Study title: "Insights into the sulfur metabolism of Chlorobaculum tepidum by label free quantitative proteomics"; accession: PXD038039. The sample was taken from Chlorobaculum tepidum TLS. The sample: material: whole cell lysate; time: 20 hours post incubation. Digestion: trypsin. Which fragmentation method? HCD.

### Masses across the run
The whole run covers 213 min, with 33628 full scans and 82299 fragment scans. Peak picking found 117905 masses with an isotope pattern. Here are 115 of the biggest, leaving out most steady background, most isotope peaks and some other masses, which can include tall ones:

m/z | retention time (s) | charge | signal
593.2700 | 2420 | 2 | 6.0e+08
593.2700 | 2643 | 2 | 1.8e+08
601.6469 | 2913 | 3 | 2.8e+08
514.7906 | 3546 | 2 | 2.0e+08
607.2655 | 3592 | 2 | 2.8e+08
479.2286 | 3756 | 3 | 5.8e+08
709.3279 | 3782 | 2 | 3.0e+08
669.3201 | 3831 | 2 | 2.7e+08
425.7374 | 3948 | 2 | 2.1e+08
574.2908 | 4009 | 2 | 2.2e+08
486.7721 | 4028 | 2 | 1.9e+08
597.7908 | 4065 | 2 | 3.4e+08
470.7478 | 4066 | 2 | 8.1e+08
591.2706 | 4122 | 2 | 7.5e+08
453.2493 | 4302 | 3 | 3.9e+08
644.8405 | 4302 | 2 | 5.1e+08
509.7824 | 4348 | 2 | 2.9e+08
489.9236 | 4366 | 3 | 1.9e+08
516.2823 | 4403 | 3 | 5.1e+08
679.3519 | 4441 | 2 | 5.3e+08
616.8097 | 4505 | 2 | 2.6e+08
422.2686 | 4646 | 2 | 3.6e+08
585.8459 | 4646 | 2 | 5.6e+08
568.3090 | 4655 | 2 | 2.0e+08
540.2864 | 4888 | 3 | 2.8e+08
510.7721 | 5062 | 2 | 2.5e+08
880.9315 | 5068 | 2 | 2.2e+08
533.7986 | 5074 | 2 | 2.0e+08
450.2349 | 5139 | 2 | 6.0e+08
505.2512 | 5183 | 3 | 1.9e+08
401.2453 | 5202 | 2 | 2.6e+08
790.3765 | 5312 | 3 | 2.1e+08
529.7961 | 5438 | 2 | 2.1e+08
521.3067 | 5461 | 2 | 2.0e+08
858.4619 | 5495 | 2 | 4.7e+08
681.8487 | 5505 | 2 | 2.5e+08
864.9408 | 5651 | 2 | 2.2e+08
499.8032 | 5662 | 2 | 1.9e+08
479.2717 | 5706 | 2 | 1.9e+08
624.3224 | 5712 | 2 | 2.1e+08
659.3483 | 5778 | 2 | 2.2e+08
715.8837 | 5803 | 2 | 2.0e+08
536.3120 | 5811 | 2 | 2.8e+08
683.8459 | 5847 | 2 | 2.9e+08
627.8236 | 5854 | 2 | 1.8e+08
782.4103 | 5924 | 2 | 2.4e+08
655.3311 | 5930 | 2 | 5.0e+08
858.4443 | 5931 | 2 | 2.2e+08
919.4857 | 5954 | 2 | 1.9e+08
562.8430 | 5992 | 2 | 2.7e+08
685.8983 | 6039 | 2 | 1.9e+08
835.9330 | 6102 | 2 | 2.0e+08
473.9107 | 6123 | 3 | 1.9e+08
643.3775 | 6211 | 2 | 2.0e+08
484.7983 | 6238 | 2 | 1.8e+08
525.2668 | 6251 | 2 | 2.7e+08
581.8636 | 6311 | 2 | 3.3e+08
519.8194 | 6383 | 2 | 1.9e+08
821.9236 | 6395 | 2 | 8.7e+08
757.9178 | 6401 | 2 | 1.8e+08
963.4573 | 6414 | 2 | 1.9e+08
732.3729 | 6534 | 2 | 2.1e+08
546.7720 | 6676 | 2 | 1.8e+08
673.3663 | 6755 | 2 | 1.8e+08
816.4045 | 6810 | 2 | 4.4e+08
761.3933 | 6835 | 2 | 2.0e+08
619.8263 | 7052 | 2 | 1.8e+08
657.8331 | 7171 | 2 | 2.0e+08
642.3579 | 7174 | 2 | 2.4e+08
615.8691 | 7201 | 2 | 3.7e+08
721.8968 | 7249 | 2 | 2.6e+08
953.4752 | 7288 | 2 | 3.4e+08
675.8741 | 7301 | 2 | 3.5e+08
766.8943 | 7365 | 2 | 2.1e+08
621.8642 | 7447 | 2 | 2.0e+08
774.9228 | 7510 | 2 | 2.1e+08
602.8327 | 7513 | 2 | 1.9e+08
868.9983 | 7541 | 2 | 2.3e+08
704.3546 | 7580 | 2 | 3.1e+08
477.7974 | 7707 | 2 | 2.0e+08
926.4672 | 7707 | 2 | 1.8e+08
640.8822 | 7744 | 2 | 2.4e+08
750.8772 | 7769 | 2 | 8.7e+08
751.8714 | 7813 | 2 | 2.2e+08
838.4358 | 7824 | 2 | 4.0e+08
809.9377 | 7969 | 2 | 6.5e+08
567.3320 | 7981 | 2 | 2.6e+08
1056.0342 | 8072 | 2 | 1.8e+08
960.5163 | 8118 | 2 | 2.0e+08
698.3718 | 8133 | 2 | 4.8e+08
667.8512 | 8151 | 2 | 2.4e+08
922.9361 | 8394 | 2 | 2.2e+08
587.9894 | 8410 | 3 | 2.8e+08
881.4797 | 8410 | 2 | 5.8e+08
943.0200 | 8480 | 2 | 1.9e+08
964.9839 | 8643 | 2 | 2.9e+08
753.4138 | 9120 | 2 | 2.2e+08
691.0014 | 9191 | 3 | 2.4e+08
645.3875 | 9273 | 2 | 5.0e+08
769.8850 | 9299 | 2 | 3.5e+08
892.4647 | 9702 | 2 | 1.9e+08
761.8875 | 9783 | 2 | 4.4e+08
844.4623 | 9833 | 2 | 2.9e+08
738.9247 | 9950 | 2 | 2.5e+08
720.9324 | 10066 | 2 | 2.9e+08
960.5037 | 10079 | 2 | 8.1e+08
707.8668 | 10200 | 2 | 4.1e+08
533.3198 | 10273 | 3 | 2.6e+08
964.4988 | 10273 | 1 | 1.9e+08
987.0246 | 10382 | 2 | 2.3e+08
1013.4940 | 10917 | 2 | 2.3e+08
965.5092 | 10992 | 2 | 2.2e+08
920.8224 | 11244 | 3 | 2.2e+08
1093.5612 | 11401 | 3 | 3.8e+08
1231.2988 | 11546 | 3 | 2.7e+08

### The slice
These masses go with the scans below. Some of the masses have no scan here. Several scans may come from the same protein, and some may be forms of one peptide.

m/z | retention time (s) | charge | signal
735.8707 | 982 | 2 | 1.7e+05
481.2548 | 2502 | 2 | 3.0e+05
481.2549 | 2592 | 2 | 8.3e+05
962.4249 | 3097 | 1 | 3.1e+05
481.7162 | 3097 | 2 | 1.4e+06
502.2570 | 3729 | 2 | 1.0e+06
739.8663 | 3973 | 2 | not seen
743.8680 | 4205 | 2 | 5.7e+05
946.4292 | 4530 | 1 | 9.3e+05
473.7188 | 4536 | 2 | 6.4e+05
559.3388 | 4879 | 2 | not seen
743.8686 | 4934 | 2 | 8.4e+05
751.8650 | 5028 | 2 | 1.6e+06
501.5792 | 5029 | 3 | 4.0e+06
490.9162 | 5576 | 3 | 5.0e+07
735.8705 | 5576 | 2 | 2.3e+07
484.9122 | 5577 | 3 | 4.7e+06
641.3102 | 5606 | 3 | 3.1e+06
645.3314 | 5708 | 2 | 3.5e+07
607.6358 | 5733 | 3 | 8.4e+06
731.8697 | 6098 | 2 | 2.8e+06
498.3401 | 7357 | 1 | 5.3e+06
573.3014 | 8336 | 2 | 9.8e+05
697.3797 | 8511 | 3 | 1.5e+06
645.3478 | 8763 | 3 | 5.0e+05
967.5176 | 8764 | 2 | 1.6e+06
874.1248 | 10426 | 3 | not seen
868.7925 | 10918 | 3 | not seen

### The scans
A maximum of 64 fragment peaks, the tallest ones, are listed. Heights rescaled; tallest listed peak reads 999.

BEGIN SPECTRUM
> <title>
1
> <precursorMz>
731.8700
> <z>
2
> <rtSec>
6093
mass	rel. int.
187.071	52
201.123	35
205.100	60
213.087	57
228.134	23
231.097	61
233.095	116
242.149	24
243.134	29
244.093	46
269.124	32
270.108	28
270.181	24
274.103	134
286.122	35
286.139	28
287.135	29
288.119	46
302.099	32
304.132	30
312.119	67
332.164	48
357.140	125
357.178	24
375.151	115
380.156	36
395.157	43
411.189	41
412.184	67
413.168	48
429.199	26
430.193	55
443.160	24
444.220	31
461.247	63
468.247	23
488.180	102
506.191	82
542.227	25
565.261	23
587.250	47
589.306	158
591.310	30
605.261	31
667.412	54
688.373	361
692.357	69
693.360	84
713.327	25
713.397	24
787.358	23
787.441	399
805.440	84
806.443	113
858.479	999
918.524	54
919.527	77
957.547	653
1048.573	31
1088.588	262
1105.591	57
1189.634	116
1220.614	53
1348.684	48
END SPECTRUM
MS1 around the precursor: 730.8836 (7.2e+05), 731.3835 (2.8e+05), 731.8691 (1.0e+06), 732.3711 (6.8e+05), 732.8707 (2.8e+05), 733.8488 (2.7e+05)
Ion assignments:
* 461.247 = y4
* 589.306 = y5
* 688.373 = y6
* 787.441 = y7
* 858.479 = y8
* 957.547 = y9
* 1088.588 = y10
* 1189.634 = y11
* 274.103 = b3
* 375.151 = b4
* 506.191 = b5
* 605.261 = b6
* 444.220 = y4-NH3
* 357.140 = b4-H2O
* 488.180 = b5-H2O
* 587.250 = b6-H2O
* 187.071 = internal GE
* 205.100 = internal TM-CO
* 213.087 = internal ET-H2O
* 228.134 = internal VQ
* 231.097 = internal ET
* 233.095 = internal TM
* 269.124 = internal NAT-H2O
* 270.108 = internal GET-H2O
* 270.181 = internal VAV
* 287.135 = internal NAT
* 288.119 = internal GET
* 332.164 = internal TMV
Assignment: SGETMVAVVQNATR [confident]
Probably mixed in: IGADGELITSTVER, 2+, precursor 730.89. Ions: b3 242.149, b4 357.178, y5 591.310, y6 692.357, y7 805.440, y8 918.524

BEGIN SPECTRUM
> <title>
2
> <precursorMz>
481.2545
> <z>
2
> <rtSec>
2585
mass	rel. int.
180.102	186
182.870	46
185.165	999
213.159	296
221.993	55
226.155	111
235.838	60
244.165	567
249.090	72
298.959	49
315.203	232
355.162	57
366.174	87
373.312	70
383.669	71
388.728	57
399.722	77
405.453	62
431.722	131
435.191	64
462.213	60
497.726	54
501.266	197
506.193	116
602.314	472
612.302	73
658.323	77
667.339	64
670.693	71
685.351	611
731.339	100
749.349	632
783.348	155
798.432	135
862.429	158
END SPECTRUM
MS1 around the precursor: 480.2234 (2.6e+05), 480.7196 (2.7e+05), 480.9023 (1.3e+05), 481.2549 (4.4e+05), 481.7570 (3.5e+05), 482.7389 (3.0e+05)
Ion assignments:
* 244.165 = y2
* 315.203 = y3
* 501.266 = y5
* 602.314 = y6
* 749.349 = y7
* 862.429 = y8
* 431.722 = y8++
* 213.159 = b2
* 226.155 = y2-H2O
* 685.351 = y7-CH4SO
* 731.339 = y7-H2O
* 366.174 = y7-H2O++
* 798.432 = y8-CH4SO
* 399.722 = y8-CH4SO++
* 185.165 = a2
* 249.090 = internal M(ox)T
* 355.162 = internal GEAP
Assignment: VLM(ox)TGEAPK [confident]

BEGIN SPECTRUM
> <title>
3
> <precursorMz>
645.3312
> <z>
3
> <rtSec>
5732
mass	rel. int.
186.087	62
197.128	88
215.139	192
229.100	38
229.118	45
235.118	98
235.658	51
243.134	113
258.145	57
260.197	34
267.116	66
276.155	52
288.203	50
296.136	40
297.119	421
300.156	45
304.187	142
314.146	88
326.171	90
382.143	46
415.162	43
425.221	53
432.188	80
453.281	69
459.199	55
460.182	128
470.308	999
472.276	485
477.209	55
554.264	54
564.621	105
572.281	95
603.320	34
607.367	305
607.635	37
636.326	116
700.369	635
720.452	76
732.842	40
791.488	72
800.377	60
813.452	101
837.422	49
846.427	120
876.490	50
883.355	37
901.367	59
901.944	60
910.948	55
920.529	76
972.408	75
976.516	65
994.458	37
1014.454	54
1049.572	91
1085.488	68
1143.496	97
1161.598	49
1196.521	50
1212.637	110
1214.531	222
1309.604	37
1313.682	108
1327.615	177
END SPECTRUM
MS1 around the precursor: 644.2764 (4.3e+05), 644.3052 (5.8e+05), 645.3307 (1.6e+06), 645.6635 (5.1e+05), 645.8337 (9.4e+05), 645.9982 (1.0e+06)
Ion assignments:
* 470.308 = y4
* 235.658 = y4++
* 607.367 = y5
* 304.187 = y5++
* 720.452 = y6
* 791.488 = y7
* 920.529 = y8
* 1049.572 = y9
* 1212.637 = y10
* 1313.682 = y11
* 846.427 = y15++
* 564.621 = y15+++
* 910.948 = y16++
* 607.635 = y16+++
* 243.134 = b2
* 1014.454 = b9
* 1143.496 = b10
* 1214.531 = b11
* 1327.615 = b12
* 732.842 = b13++
* 453.281 = y4-NH3
* 837.422 = y15-H2O++
* 901.944 = y16-H2O++
* 1196.521 = b11-H2O
* 1309.604 = b12-H2O
* 215.139 = a2
* 197.128 = internal PV
* 235.118 = internal PH
Assignment: IESGPHTYEEALHPVVR [confident]

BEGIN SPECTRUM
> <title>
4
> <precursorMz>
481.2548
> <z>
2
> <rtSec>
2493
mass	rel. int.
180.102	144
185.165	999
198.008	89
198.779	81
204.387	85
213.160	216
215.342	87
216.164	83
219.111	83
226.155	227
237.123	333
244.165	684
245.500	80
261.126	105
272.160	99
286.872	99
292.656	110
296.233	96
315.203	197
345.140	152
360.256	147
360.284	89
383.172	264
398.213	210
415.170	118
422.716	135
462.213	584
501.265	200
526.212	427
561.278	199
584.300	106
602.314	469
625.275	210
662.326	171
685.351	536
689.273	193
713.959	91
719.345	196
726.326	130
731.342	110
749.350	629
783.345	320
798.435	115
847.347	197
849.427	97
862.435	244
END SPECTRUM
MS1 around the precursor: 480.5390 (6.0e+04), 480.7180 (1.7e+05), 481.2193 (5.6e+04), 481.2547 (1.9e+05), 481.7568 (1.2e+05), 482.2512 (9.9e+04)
Same precursor as scan 2, but 2 min earlier. Recurring here: scan 2's b2, y2, y3, y5, y6, y7 and y8.
Ion assignments:
* 244.165 = y2
* 315.203 = y3
* 501.265 = y5
* 602.314 = y6
* 749.350 = y7
* 862.435 = y8
* 213.160 = b2
* 226.155 = y2-H2O
* 584.300 = y6-H2O
* 292.656 = y6-H2O++
* 685.351 = y7-CH4SO
* 731.342 = y7-H2O
* 798.435 = y8-CH4SO
* 422.716 = y8-H2O++
* 185.165 = a2
* 261.126 = internal LM(ox)
Assignment: VLM(ox)TGEAPK [confident]
Probably mixed in: LGTYGM(ox)M(ox)R, 2+, precursor 480.72. Ions: b3 272.160, y4 526.212, y5 689.273, y7 847.347

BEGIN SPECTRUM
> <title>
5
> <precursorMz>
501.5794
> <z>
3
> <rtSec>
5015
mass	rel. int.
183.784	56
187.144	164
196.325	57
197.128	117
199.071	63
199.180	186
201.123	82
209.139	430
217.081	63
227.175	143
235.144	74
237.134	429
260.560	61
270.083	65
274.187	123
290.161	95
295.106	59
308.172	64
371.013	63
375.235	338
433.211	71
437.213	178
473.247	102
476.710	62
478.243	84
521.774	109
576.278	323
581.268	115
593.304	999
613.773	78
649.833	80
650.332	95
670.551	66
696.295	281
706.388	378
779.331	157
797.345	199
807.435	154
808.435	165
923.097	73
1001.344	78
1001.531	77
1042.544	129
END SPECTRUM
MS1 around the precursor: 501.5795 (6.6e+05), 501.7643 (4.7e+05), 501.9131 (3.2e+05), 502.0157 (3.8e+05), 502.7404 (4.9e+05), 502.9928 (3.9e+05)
Ion assignments:
* 274.187 = y2
* 375.235 = y3
* 593.304 = y4
* 706.388 = y5
* 807.435 = y6
* 237.134 = b2
* 308.172 = b3
* 437.213 = b4
* 581.268 = b6
* 696.295 = b7
* 797.345 = b8
* 576.278 = y4-NH3
* 290.161 = b3-H2O
* 779.331 = b8-H2O
* 209.139 = a2
* 199.071 = internal ES-H2O
* 201.123 = internal TV
* 217.081 = internal ES
* 433.211 = internal TIW(diox)
Assignment: HVAESGDTIW(diox)TVR [fairly confident]

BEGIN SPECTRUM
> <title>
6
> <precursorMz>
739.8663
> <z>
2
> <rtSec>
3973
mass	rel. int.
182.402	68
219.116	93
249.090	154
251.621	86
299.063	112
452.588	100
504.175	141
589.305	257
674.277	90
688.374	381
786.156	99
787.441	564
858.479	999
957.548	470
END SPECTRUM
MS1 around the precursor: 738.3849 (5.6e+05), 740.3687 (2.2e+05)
Relative to scan 1, this peptide measures about 15.99 Da heavier. The peaks in common include that scan's y5, y6, y7, y8 and y9.
Ion assignments:
* 589.305 = y5
* 688.374 = y6
* 787.441 = y7
* 858.479 = y8
* 957.548 = y9
* 504.175 = b5-H2O
* 674.277 = b7-H2O
* 249.090 = internal TM(ox)
Assignment: SGETM(ox)VAVVQNATR [fairly confident]

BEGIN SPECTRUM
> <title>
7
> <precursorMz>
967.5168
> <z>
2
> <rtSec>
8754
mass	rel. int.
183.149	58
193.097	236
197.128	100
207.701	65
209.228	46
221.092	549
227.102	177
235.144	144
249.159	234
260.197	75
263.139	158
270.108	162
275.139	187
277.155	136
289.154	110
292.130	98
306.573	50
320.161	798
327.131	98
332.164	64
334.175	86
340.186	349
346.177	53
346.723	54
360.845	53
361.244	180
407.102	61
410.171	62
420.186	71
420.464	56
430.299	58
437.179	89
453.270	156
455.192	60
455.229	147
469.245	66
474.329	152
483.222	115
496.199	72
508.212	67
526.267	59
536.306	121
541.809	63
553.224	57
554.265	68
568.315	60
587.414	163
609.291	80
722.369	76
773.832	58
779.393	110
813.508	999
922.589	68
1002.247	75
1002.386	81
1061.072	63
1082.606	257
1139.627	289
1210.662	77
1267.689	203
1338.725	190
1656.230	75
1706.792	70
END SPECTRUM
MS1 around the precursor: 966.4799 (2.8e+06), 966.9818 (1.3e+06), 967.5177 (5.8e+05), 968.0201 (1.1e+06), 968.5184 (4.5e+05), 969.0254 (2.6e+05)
Ion assignments:
* 260.197 = y2
* 361.244 = y3
* 474.329 = y4
* 587.414 = y5
* 813.508 = y7
* 1082.606 = y10
* 541.809 = y10++
* 1139.627 = y11
* 1210.662 = y12
* 1267.689 = y13
* 1338.725 = y14
* 221.092 = b2
* 320.161 = b3
* 483.222 = b4
* 193.097 = a2
* 455.229 = a4
* 227.102 = internal PE
* 235.144 = internal YV-CO
* 249.159 = internal YI-CO
* 263.139 = internal YV
* 270.108 = internal PGD
* 277.155 = internal YI
* 327.131 = internal GPGD
* 340.186 = internal PEL
* 453.270 = internal PELL
* 609.291 = internal PGDPEL
Assignment: GYVYIAGAGPGDPELLTLK [confident]

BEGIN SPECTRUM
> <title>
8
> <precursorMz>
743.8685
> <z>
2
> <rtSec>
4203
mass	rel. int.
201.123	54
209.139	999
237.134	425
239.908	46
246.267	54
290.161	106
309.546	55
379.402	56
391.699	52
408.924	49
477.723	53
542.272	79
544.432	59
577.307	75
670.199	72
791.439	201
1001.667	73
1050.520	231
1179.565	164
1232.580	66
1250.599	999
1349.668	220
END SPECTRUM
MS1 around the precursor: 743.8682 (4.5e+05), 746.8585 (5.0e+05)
Against scan 5, this peptide measures about 15.99 Da lighter. Shared peaks include scan 5's b2. Shifted by that mass: scan 5's y4 to 577.307, y6 to 791.439.
Ion assignments:
* 577.307 = y4
* 791.439 = y6
* 1050.520 = y9
* 1179.565 = y10
* 1250.599 = y11
* 1349.668 = y12
* 237.134 = b2
* 1232.580 = y11-H2O
* 290.161 = b3-H2O
* 209.139 = a2
* 201.123 = internal TV
Assignment: HVAESGDTIW(ox)TVR [leaning]

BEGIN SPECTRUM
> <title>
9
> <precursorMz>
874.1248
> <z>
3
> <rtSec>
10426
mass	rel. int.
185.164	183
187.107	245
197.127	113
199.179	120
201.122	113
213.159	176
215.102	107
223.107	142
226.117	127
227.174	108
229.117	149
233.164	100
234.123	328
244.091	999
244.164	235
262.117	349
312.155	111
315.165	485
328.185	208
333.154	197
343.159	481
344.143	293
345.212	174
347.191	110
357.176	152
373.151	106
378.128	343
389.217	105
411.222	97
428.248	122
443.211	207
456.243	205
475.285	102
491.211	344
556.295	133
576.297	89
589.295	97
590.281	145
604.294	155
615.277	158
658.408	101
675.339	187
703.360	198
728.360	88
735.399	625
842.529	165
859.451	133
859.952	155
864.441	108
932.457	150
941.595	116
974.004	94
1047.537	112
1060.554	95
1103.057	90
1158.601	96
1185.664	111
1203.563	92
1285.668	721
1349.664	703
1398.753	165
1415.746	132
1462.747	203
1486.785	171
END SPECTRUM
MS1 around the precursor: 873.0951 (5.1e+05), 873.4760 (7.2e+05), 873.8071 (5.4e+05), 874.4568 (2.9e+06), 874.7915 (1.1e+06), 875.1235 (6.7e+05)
Ion assignments:
* 347.191 = y3
* 475.285 = y4
* 735.399 = y6
* 864.441 = y7
* 1349.664 = y11
* 675.339 = y11++
* 1462.747 = y12
* 244.091 = b3
* 343.159 = b4
* 456.243 = b5
* 1158.601 = b11
* 1285.668 = y11-CH4SO
* 1398.753 = y12-CH4SO
* 315.165 = a4
* 428.248 = a5
* 328.185 = internal DVI
* 344.143 = internal DDL
* 373.151 = internal PQM(ox)
* 378.128 = internal FDD
* 389.217 = internal PYK
* 443.211 = internal DDLV
* 491.211 = internal LFDD
* 589.295 = internal PYKAE
* 615.277 = internal PQM(ox)LE
Assignment: GADVILFDDLVLPQM(ox)LEPYKAEK [fairly confident]
Probably mixed in: NFAETDEVLASILTPK, 2+, precursor 874.46. Ions: y2 244.164, b2 262.117, b3 333.154, y3 345.212, y6 658.408, y8 842.529, y9 941.595, y11 1185.664, y13 1415.746, y14 1486.785

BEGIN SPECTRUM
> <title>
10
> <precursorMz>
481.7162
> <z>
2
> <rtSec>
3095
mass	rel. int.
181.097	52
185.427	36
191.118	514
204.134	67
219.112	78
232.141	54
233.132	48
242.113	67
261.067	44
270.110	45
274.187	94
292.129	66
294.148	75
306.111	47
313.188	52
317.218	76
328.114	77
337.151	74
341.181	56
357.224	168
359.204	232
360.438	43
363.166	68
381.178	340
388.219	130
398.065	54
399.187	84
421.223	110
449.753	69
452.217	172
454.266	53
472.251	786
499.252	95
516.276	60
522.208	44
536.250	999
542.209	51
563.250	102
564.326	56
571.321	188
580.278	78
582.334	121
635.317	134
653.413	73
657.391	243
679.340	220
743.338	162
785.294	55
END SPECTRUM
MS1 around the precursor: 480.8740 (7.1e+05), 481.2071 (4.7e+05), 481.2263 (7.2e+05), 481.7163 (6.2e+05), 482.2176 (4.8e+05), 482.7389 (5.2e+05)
Ion assignments:
* 274.187 = y2
* 421.223 = y3
* 536.250 = y4
* 635.317 = y5
* 328.114 = b3
* 542.209 = b5
* 357.224 = y3-CH4SO
* 472.251 = y4-CH4SO
* 571.321 = y5-CH4SO
Assignment: (pyro)-QDTVDM(ox)VR [confident]
Probably mixed in: AFYQASM(ox)K, 2+, precursor 481.23. Ions: b2 219.112, y2 294.148, y3 381.178, y4 452.217, y5 580.278, y6 743.338

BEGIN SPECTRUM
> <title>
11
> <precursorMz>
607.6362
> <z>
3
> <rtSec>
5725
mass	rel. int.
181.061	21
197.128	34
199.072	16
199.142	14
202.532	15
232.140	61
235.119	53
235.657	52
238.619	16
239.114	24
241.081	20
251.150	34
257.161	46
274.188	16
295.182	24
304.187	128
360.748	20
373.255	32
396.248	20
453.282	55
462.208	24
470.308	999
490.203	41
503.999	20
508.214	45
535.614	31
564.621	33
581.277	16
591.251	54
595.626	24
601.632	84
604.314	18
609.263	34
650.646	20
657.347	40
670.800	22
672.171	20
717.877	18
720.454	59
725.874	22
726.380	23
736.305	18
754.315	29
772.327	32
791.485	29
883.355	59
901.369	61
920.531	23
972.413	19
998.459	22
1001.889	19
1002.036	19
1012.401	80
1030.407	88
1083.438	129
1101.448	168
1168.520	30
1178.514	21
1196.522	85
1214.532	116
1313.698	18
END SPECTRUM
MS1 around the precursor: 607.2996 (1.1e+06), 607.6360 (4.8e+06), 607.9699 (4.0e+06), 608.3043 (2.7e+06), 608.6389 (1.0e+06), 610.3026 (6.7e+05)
Compared with scan 3, the neutral mass is about 113.08 Da lighter. Shared peaks include that scan's y4, y4++, y5++, y6, y7, y8 and y15+++. Shifted by that mass: scan 3's b9 to 901.369 (b8 here), b10 to 1030.407 (b9 here), b11 to 1101.448 (b10 here), b12 to 1214.532 (b11 here).
Ion assignments:
* 274.188 = y2
* 373.255 = y3
* 470.308 = y4
* 235.657 = y4++
* 304.187 = y5++
* 720.454 = y6
* 791.485 = y7
* 396.248 = y7++
* 920.531 = y8
* 657.347 = y11++
* 725.874 = y12++
* 535.614 = y14+++
* 564.621 = y15+++
* 508.214 = b5
* 609.263 = b6
* 772.327 = b7
* 901.369 = b8
* 1030.407 = b9
* 1101.448 = b10
* 1214.532 = b11
* 257.161 = y2-NH3
* 453.282 = y4-NH3
* 199.072 = b2-H2O
* 490.203 = b5-H2O
* 591.251 = b6-H2O
* 754.315 = b7-H2O
* 883.355 = b8-H2O
* 1012.401 = b9-H2O
* 1083.438 = b10-H2O
* 1196.522 = b11-H2O
* 601.632 = precursor-H2O+++
* 197.128 = internal PV
* 199.142 = internal VV
* 235.119 = internal PH
* 239.114 = internal HT
* 251.150 = internal LH
* 726.380 = y12++ 13C
Assignment: ESGPHTYEEALHPVVR [confident]

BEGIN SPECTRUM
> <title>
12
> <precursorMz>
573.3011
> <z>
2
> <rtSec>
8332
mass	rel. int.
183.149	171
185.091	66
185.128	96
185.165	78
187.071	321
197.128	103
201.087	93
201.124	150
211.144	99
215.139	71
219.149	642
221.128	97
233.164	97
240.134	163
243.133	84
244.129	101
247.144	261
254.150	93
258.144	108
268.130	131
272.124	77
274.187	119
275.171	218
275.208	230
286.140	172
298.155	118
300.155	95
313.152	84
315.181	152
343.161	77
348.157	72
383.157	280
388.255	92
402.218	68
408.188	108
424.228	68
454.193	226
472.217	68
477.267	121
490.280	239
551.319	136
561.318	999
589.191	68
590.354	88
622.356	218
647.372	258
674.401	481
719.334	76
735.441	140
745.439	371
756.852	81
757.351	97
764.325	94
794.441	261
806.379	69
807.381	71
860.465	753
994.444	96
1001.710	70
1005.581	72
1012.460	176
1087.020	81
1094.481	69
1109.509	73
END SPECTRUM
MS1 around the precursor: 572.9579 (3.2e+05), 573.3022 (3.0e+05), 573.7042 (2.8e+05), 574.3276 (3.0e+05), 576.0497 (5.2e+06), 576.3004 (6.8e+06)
Ion assignments:
* 490.280 = y4
* 561.318 = y5
* 674.401 = y6
* 745.439 = y7
* 860.465 = y8
* 187.071 = b2
* 286.140 = b3
* 402.218 = y3-NH3
* 268.130 = b3-H2O
* 383.157 = b4-H2O
* 454.193 = b5-H2O
* 258.144 = a3
* 272.124 = internal GVD
* 300.155 = internal DAI
* 343.161 = internal GVDA
Assignment: EGVDAIAAMLR [confident]

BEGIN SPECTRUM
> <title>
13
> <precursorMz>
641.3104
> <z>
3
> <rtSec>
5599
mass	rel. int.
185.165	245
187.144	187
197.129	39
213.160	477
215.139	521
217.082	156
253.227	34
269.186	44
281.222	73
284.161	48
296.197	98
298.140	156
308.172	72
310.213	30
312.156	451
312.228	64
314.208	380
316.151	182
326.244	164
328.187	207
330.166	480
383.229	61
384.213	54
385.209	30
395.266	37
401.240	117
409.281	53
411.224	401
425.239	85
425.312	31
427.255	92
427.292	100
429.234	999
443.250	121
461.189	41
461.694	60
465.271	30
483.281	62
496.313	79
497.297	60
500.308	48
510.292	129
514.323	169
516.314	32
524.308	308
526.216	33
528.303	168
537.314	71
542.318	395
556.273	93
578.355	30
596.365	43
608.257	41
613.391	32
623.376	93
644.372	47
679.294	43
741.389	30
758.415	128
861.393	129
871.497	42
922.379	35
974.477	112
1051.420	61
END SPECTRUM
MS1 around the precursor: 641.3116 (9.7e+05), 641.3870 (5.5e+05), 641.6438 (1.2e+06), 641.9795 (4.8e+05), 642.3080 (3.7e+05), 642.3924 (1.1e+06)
Ion assignments:
* 516.314 = y4
* 644.372 = y5
* 758.415 = y6
* 871.497 = y7
* 461.189 = b4
* 608.257 = b5
* 679.294 = b6
* 922.379 = b8
* 461.694 = b8++
* 1051.420 = b9
* 526.216 = b9++
* 741.389 = y6-NH3
Assignment: DAHHFAQDEINQEIVR [fairly confident]

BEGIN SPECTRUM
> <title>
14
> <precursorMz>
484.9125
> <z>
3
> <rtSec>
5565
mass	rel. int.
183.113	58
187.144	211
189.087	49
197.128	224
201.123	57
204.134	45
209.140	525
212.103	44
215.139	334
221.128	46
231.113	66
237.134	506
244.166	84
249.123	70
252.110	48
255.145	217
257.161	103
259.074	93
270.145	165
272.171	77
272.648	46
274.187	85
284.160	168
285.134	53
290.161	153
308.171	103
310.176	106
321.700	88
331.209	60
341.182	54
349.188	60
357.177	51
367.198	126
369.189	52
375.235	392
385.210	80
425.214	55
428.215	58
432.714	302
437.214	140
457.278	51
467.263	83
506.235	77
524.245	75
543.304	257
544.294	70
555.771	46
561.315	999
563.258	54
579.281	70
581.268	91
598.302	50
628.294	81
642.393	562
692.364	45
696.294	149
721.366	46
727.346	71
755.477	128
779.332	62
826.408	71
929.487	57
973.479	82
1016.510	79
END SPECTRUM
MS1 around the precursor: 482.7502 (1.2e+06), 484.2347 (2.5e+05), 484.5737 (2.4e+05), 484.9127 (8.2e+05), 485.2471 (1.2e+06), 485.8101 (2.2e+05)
Relative to scan 5, the neutral mass is about 50.00 Da lighter. Recurring here: scan 5's b2, b3, b4, b6, b7, y2 and y3.
Ion assignments:
* 274.187 = y2
* 375.235 = y3
* 561.315 = y4
* 929.487 = y8
* 1016.510 = y9
* 237.134 = b2
* 308.171 = b3
* 437.214 = b4
* 524.245 = b5
* 581.268 = b6
* 696.294 = b7
* 779.332 = b8
* 257.161 = y2-NH3
* 543.304 = y4-H2O
* 272.648 = y4-NH3++
* 290.161 = b3-H2O
* 506.235 = b5-H2O
* 563.258 = b6-H2O
* 209.140 = a2
* 183.113 = internal TV-H2O
* 197.128 = internal T(-h2o)I
* 201.123 = internal TV
Assignment: HVAESGDT(-h2o)IWTVR [fairly confident]

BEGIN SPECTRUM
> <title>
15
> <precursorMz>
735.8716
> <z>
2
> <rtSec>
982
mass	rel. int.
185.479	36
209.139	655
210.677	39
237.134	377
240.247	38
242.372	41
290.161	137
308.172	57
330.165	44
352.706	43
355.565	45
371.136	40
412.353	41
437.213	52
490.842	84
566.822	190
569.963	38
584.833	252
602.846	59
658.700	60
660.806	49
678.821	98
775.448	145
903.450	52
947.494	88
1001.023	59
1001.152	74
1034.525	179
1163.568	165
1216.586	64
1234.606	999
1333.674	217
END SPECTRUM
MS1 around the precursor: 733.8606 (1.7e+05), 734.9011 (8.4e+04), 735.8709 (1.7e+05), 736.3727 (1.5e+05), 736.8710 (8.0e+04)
Against scan 14, this peptide measures about 18.01 Da heavier. The peaks in common include that scan's b2, b3 and b4. Shifted by that mass: scan 14's y8 to 947.494, y9 to 1034.525.
Ion assignments:
* 775.448 = y6
* 947.494 = y8
* 1034.525 = y9
* 1163.568 = y10
* 1234.606 = y11
* 1333.674 = y12
* 237.134 = b2
* 308.172 = b3
* 437.213 = b4
* 1216.586 = y11-H2O
* 290.161 = b3-H2O
* 209.139 = a2
* 330.165 = internal DTI
Assignment: HVAESGDTIWTVR [confident]

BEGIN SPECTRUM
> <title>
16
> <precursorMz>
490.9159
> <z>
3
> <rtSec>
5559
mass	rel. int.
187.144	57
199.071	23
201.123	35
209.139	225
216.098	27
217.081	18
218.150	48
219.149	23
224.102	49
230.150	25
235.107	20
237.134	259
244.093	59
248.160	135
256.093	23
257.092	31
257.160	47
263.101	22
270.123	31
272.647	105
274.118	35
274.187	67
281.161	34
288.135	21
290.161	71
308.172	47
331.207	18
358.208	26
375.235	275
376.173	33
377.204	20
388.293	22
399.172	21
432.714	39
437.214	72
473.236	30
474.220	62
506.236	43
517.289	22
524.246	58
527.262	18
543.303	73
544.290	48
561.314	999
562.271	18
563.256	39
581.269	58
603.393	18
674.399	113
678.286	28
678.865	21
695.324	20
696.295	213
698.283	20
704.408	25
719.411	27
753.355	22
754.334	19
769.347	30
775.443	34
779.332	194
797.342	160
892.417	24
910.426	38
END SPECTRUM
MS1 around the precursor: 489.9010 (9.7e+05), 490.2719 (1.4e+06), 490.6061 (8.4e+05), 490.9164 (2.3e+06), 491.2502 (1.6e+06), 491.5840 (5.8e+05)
The same neutral mass as scan 15, at another charge, but 76 min later. Shared peaks include scan 15's b2, b3, b4 and y6.
Ion assignments:
* 274.187 = y2
* 375.235 = y3
* 561.314 = y4
* 281.161 = y4++
* 674.399 = y5
* 775.443 = y6
* 237.134 = b2
* 308.172 = b3
* 437.214 = b4
* 524.246 = b5
* 581.269 = b6
* 696.295 = b7
* 797.342 = b8
* 399.172 = b8++
* 910.426 = b9
* 257.160 = y2-NH3
* 358.208 = y3-NH3
* 543.303 = y4-H2O
* 544.290 = y4-NH3
* 272.647 = y4-NH3++
* 290.161 = b3-H2O
* 506.236 = b5-H2O
* 563.256 = b6-H2O
* 678.286 = b7-H2O
* 779.332 = b8-H2O
* 892.417 = b9-H2O
* 209.139 = a2
* 769.347 = a8
* 199.071 = internal ES-H2O
* 201.123 = internal TV
* 217.081 = internal ES
* 270.123 = internal WT-H2O
* 288.135 = internal WT
Assignment: HVAESGDTIWTVR [confident]

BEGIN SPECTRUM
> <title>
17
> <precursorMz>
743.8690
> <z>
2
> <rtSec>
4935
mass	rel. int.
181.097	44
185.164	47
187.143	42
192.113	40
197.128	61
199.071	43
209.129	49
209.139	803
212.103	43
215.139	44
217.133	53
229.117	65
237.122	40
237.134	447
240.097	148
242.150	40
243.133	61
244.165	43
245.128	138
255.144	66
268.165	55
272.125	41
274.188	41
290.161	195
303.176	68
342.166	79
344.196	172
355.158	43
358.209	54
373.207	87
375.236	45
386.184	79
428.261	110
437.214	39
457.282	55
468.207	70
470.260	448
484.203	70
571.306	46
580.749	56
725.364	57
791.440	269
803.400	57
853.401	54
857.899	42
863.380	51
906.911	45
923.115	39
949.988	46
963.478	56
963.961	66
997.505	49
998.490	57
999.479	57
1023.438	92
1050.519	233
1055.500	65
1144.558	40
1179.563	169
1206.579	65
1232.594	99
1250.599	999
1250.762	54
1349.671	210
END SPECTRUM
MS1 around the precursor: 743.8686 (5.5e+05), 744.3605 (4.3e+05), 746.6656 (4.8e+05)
Compared with scan 15, this peptide measures about 15.99 Da heavier. Recurring here: that scan's b2 and b4. Moved by the same mass: that scan's y6 to 791.440, y9 to 1050.519, y10 to 1179.563, y11 to 1250.599, y12 to 1349.671.
Ion assignments:
* 274.188 = y2
* 375.236 = y3
* 791.440 = y6
* 1050.519 = y9
* 1179.563 = y10
* 1250.599 = y11
* 1349.671 = y12
* 237.134 = b2
* 437.214 = b4
* 358.209 = y3-NH3
* 1232.594 = y11-H2O
* 290.161 = b3-H2O
* 209.139 = a2
* 187.143 = internal TI-CO
* 197.128 = internal TI-H2O
* 215.139 = internal TI
Assignment: HVAESGDTIW(ox)TVR [leaning]

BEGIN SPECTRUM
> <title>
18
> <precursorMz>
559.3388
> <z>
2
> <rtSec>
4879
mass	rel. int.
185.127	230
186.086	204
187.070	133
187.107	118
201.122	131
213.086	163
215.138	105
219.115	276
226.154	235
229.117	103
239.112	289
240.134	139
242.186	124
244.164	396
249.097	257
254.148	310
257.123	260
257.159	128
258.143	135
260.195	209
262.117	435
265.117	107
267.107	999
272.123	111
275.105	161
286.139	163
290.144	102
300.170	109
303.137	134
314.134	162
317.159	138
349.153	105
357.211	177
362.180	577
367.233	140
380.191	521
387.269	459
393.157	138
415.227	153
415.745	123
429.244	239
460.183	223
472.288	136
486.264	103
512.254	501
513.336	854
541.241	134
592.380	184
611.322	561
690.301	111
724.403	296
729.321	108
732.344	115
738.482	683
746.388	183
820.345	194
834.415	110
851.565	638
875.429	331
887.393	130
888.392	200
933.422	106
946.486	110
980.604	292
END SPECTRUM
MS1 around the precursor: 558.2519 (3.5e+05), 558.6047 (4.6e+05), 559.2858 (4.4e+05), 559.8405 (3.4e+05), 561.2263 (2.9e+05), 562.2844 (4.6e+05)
Ion assignments:
* 260.195 = y2
* 513.336 = y5
* 738.482 = y7
* 851.565 = y8
* 980.604 = y9
* 267.107 = b2
* 380.191 = b3
* 242.186 = y2-H2O
* 249.097 = b2-H2O
* 362.180 = b3-H2O
* 239.112 = a2
* 254.148 = internal PGV
* 367.233 = internal PGVL
* 592.380 = internal PKPGVL
Assignment: HEIPKPGVLK [confident]

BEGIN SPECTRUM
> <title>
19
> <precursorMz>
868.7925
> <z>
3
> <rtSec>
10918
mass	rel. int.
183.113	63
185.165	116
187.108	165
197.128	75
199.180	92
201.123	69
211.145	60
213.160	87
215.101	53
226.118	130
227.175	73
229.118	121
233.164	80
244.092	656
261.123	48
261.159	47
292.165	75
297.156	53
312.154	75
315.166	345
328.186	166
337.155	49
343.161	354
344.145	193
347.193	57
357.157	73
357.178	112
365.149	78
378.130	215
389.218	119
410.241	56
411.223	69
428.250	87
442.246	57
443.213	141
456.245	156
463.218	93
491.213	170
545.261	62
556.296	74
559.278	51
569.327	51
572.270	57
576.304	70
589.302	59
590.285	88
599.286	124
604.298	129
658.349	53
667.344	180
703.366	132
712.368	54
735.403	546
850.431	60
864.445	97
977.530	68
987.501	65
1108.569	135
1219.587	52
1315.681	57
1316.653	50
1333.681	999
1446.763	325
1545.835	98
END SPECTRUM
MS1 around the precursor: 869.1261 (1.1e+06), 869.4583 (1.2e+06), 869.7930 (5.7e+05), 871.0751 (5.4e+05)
Relative to scan 9, the neutral mass is about 16.00 Da lighter. Shared peaks include scan 9's b3, b4, b5, y3, y6 and y7. Moved by the same mass, divided by the ion's charge: that scan's y11 to 1333.681, y11++ to 667.344, y12 to 1446.763.
Ion assignments:
* 347.193 = y3
* 735.403 = y6
* 864.445 = y7
* 977.530 = y8
* 1108.569 = y9
* 1333.681 = y11
* 667.344 = y11++
* 1446.763 = y12
* 1545.835 = y13
* 244.092 = b3
* 343.161 = b4
* 456.245 = b5
* 569.327 = b6
* 1315.681 = y11-H2O
* 1316.653 = y11-NH3
* 315.166 = a4
* 428.250 = a5
* 185.165 = internal VI-CO
* 187.108 = internal DV-CO
* 199.180 = internal IL-CO
* 201.123 = internal DL-CO
* 211.145 = internal LP
* 213.160 = internal VI
* 215.101 = internal DV
* 226.118 = internal PQ
* 227.175 = internal IL
* 229.118 = internal DL
* 233.164 = internal LF-CO
* 261.123 = internal PY
* 261.159 = internal LF
* 292.165 = internal YK
* 328.186 = internal DVI
* 344.145 = internal DDL
* 357.157 = internal PQM
* 378.130 = internal FDD
* 389.218 = internal PYK
* 443.213 = internal DDLV
* 491.213 = internal LFDD
* 589.302 = internal PYKAE
* 599.286 = internal PQMLE
Assignment: GADVILFDDLVLPQMLEPYKAEK [confident]

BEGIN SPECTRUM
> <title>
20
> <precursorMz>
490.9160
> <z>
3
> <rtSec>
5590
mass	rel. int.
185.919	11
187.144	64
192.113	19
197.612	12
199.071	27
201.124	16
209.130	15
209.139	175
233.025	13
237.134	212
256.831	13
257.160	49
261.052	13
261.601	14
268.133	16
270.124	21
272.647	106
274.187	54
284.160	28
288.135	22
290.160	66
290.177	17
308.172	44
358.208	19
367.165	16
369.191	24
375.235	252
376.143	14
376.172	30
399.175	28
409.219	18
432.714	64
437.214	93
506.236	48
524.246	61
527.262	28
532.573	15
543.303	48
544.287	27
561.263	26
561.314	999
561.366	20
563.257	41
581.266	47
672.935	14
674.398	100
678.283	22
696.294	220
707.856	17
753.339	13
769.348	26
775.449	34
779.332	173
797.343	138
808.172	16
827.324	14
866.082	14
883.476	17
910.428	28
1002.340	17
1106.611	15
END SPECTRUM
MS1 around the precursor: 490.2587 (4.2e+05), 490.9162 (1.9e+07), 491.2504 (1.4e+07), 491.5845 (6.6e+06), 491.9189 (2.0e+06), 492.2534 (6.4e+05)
Same precursor as scan 16. Shared peaks include scan 16's b8, b8++, b9, y2, y3, y4, y5 and y6.
Ion assignments:
* 274.187 = y2
* 375.235 = y3
* 561.314 = y4
* 674.398 = y5
* 775.449 = y6
* 237.134 = b2
* 308.172 = b3
* 437.214 = b4
* 524.246 = b5
* 581.266 = b6
* 696.294 = b7
* 797.343 = b8
* 399.175 = b8++
* 910.428 = b9
* 257.160 = y2-NH3
* 358.208 = y3-NH3
* 543.303 = y4-H2O
* 544.287 = y4-NH3
* 272.647 = y4-NH3++
* 290.160 = b3-H2O
* 506.236 = b5-H2O
* 563.257 = b6-H2O
* 678.283 = b7-H2O
* 779.332 = b8-H2O
* 209.139 = a2
* 409.219 = a4
* 769.348 = a8
* 201.124 = internal TV
* 270.124 = internal WT-H2O
* 288.135 = internal WT
Assignment: HVAESGDTIWTVR [confident]

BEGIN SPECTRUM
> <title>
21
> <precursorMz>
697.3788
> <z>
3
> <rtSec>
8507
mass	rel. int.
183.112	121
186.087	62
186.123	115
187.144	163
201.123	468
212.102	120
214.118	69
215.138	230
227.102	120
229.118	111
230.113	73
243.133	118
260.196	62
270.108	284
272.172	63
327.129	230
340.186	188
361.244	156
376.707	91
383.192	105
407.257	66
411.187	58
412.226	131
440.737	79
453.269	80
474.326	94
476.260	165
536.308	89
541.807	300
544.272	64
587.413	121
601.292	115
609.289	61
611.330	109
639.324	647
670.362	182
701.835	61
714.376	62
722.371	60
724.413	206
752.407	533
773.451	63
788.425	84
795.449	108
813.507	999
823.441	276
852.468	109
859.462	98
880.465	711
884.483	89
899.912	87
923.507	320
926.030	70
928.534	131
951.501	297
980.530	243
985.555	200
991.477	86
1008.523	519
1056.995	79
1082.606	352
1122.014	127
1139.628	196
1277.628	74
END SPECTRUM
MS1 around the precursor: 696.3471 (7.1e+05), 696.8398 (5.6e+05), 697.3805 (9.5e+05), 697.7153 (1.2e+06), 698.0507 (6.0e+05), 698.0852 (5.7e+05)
Compared with scan 7, the neutral mass is about 156.10 Da heavier. Shared peaks include that scan's y2, y3, y4, y5, y7, y10, y10++ and y11. Shifted by that mass: scan 7's b3 to 476.260 (b4 here), b4 to 639.324 (b5 here).
Ion assignments:
* 260.196 = y2
* 361.244 = y3
* 474.326 = y4
* 587.413 = y5
* 813.507 = y7
* 407.257 = y7++
* 928.534 = y8
* 985.555 = y9
* 1082.606 = y10
* 541.807 = y10++
* 1139.628 = y11
* 476.260 = b4
* 639.324 = b5
* 752.407 = b6
* 376.707 = b6++
* 823.441 = b7
* 412.226 = b7++
* 880.465 = b8
* 440.737 = b8++
* 951.501 = b9
* 1008.523 = b10
* 1277.628 = b13
* 611.330 = a5
* 724.413 = a6
* 795.449 = a7
* 852.468 = a8
* 923.507 = a9
* 980.530 = a10
* 186.087 = internal GAG
* 187.144 = internal LT-CO
* 212.102 = internal GPG
* 215.138 = internal LT
* 227.102 = internal PE
* 243.133 = internal EL
* 270.108 = internal PGD
* 327.129 = internal GPGD
* 340.186 = internal PEL
* 453.269 = internal PELL
* 609.289 = internal PGDPEL
Assignment: RGYVYIAGAGPGDPELLTLK [confident]

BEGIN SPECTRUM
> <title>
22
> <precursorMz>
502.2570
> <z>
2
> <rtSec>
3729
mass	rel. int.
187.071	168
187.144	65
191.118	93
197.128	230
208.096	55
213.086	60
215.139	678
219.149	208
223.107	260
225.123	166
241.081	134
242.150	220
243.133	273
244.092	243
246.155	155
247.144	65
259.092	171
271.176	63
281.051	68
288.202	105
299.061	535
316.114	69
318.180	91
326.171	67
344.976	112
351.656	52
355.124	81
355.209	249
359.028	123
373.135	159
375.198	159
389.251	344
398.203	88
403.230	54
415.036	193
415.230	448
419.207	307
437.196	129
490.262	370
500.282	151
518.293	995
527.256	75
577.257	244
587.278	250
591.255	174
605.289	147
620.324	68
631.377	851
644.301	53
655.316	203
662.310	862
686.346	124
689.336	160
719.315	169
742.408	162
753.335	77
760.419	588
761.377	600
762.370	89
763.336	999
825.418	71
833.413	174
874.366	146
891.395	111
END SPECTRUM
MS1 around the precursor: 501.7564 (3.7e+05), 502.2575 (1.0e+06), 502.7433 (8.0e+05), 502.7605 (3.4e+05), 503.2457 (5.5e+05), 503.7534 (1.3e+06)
Ion assignments:
* 288.202 = y2
* 389.251 = y3
* 518.293 = y4
* 631.377 = y5
* 760.419 = y6
* 244.092 = b3
* 373.135 = b4
* 271.176 = y2-NH3
* 500.282 = y4-H2O
* 742.408 = y6-H2O
* 355.124 = b4-H2O
* 316.114 = internal GEE
Assignment: GGEEIETLR [confident]
Probably mixed in: EIVGDSIDR, 2+, precursor 502.26. Ions: b2 243.133, y3 403.230, y4 490.262, y5 605.289, y6 662.310, y7 761.377

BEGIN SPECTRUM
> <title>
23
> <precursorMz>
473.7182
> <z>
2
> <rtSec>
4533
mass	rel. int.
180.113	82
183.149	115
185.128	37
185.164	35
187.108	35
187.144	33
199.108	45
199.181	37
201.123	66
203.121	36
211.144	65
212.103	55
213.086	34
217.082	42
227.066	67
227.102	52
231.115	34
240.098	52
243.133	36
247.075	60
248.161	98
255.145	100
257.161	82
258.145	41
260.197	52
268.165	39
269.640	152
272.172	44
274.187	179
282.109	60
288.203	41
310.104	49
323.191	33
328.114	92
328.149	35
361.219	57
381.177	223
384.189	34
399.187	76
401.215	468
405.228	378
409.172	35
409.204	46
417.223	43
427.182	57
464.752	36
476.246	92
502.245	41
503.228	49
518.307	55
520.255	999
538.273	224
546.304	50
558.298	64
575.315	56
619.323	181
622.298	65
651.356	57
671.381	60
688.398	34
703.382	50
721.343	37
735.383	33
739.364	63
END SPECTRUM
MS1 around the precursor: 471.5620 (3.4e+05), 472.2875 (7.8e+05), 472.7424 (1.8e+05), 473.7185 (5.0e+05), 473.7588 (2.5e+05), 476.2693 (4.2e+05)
Compared with scan 10, the neutral mass is about 16.00 Da lighter. Recurring here: that scan's b3 and y2. Shifted by that mass: scan 10's y3 to 405.228, y4 to 520.255, y5 to 619.323.
Ion assignments:
* 274.187 = y2
* 405.228 = y3
* 520.255 = y4
* 619.323 = y5
* 227.066 = b2
* 328.114 = b3
* 427.182 = b4
* 257.161 = y2-NH3
* 502.245 = y4-H2O
* 503.228 = y4-NH3
* 310.104 = b3-H2O
* 409.172 = b4-H2O
* 399.187 = a4
Assignment: (pyro)-QDTVDMVR [confident]

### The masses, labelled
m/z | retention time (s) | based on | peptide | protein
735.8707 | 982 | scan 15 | HVAESGDTIWTVR | dsrB-1
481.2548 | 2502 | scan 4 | VLM(ox)TGEAPK | uroporphyrinogen-III C-methyltransferase (Q8KAC5)
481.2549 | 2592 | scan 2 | VLM(ox)TGEAPK | uroporphyrinogen-III C-methyltransferase (Q8KAC5)
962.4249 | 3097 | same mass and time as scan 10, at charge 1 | (pyro)-QDTVDM(ox)VR | dsrB-1
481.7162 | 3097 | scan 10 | (pyro)-QDTVDM(ox)VR | dsrB-1
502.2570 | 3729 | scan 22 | GGEEIETLR | uroporphyrinogen-III C-methyltransferase (Q8KAC5)
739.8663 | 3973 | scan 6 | SGETM(ox)VAVVQNATR | uroporphyrinogen-III C-methyltransferase (Q8KAC5)
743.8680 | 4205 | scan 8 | HVAESGDTIW(ox)TVR (uncertain) | dsrB-1, if the peptide is right
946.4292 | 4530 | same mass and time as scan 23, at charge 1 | (pyro)-QDTVDMVR | dsrB-1
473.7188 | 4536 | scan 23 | (pyro)-QDTVDMVR | dsrB-1
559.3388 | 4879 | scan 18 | HEIPKPGVLK | dsrB-1
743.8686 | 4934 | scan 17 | HVAESGDTIW(ox)TVR (uncertain) | dsrB-1, if the peptide is right
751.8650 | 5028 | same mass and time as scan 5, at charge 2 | HVAESGDTIW(diox)TVR | dsrB-1
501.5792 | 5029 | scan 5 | HVAESGDTIW(diox)TVR | dsrB-1
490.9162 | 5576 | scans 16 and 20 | HVAESGDTIWTVR | dsrB-1
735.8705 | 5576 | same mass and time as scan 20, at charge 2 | HVAESGDTIWTVR | dsrB-1
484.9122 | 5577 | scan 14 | HVAESGDT(-h2o)IWTVR | dsrB-1
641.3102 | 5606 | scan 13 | DAHHFAQDEINQEIVR | uroporphyrinogen-III C-methyltransferase (Q8KAC5)
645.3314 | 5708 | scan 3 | IESGPHTYEEALHPVVR | dsrB-1
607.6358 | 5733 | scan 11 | ESGPHTYEEALHPVVR | dsrB-1
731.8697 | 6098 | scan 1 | SGETMVAVVQNATR | uroporphyrinogen-III C-methyltransferase (Q8KAC5)
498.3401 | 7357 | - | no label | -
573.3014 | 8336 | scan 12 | EGVDAIAAMLR | uroporphyrinogen-III C-methyltransferase (Q8KAC5)
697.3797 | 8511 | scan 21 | RGYVYIAGAGPGDPELLTLK | uroporphyrinogen-III C-methyltransferase (Q8KAC5)
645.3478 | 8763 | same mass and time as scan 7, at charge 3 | GYVYIAGAGPGDPELLTLK | uroporphyrinogen-III C-methyltransferase (Q8KAC5)
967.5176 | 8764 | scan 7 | GYVYIAGAGPGDPELLTLK | uroporphyrinogen-III C-methyltransferase (Q8KAC5)
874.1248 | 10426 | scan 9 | GADVILFDDLVLPQM(ox)LEPYKAEK | uroporphyrinogen-III C-methyltransferase (Q8KAC5)
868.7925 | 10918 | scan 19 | GADVILFDDLVLPQMLEPYKAEK | uroporphyrinogen-III C-methyltransferase (Q8KAC5)

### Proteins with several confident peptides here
- Scans 1, 2, 4, 6, 7, 9, 12, 13, 19, 21 and 22: 8 peptides of uroporphyrinogen-III C-methyltransferase (CT2238, Q8KAC5). These scans cover residues 15-34, 41-63, 71-86, 108-116, 192-205, 252-260 and 353-363 of its 461 residues.
- Scans 3, 5, 10, 11, 14, 15, 16, 18, 20 and 23: 5 peptides of Sulfite reductase, dissimilatory-type, beta subunit (dsrB-1, Q8KE39). These scans cover residues 11-27, 36-58 and 64-71 of its 359 residues. Scans 8 and 17 may belong here too.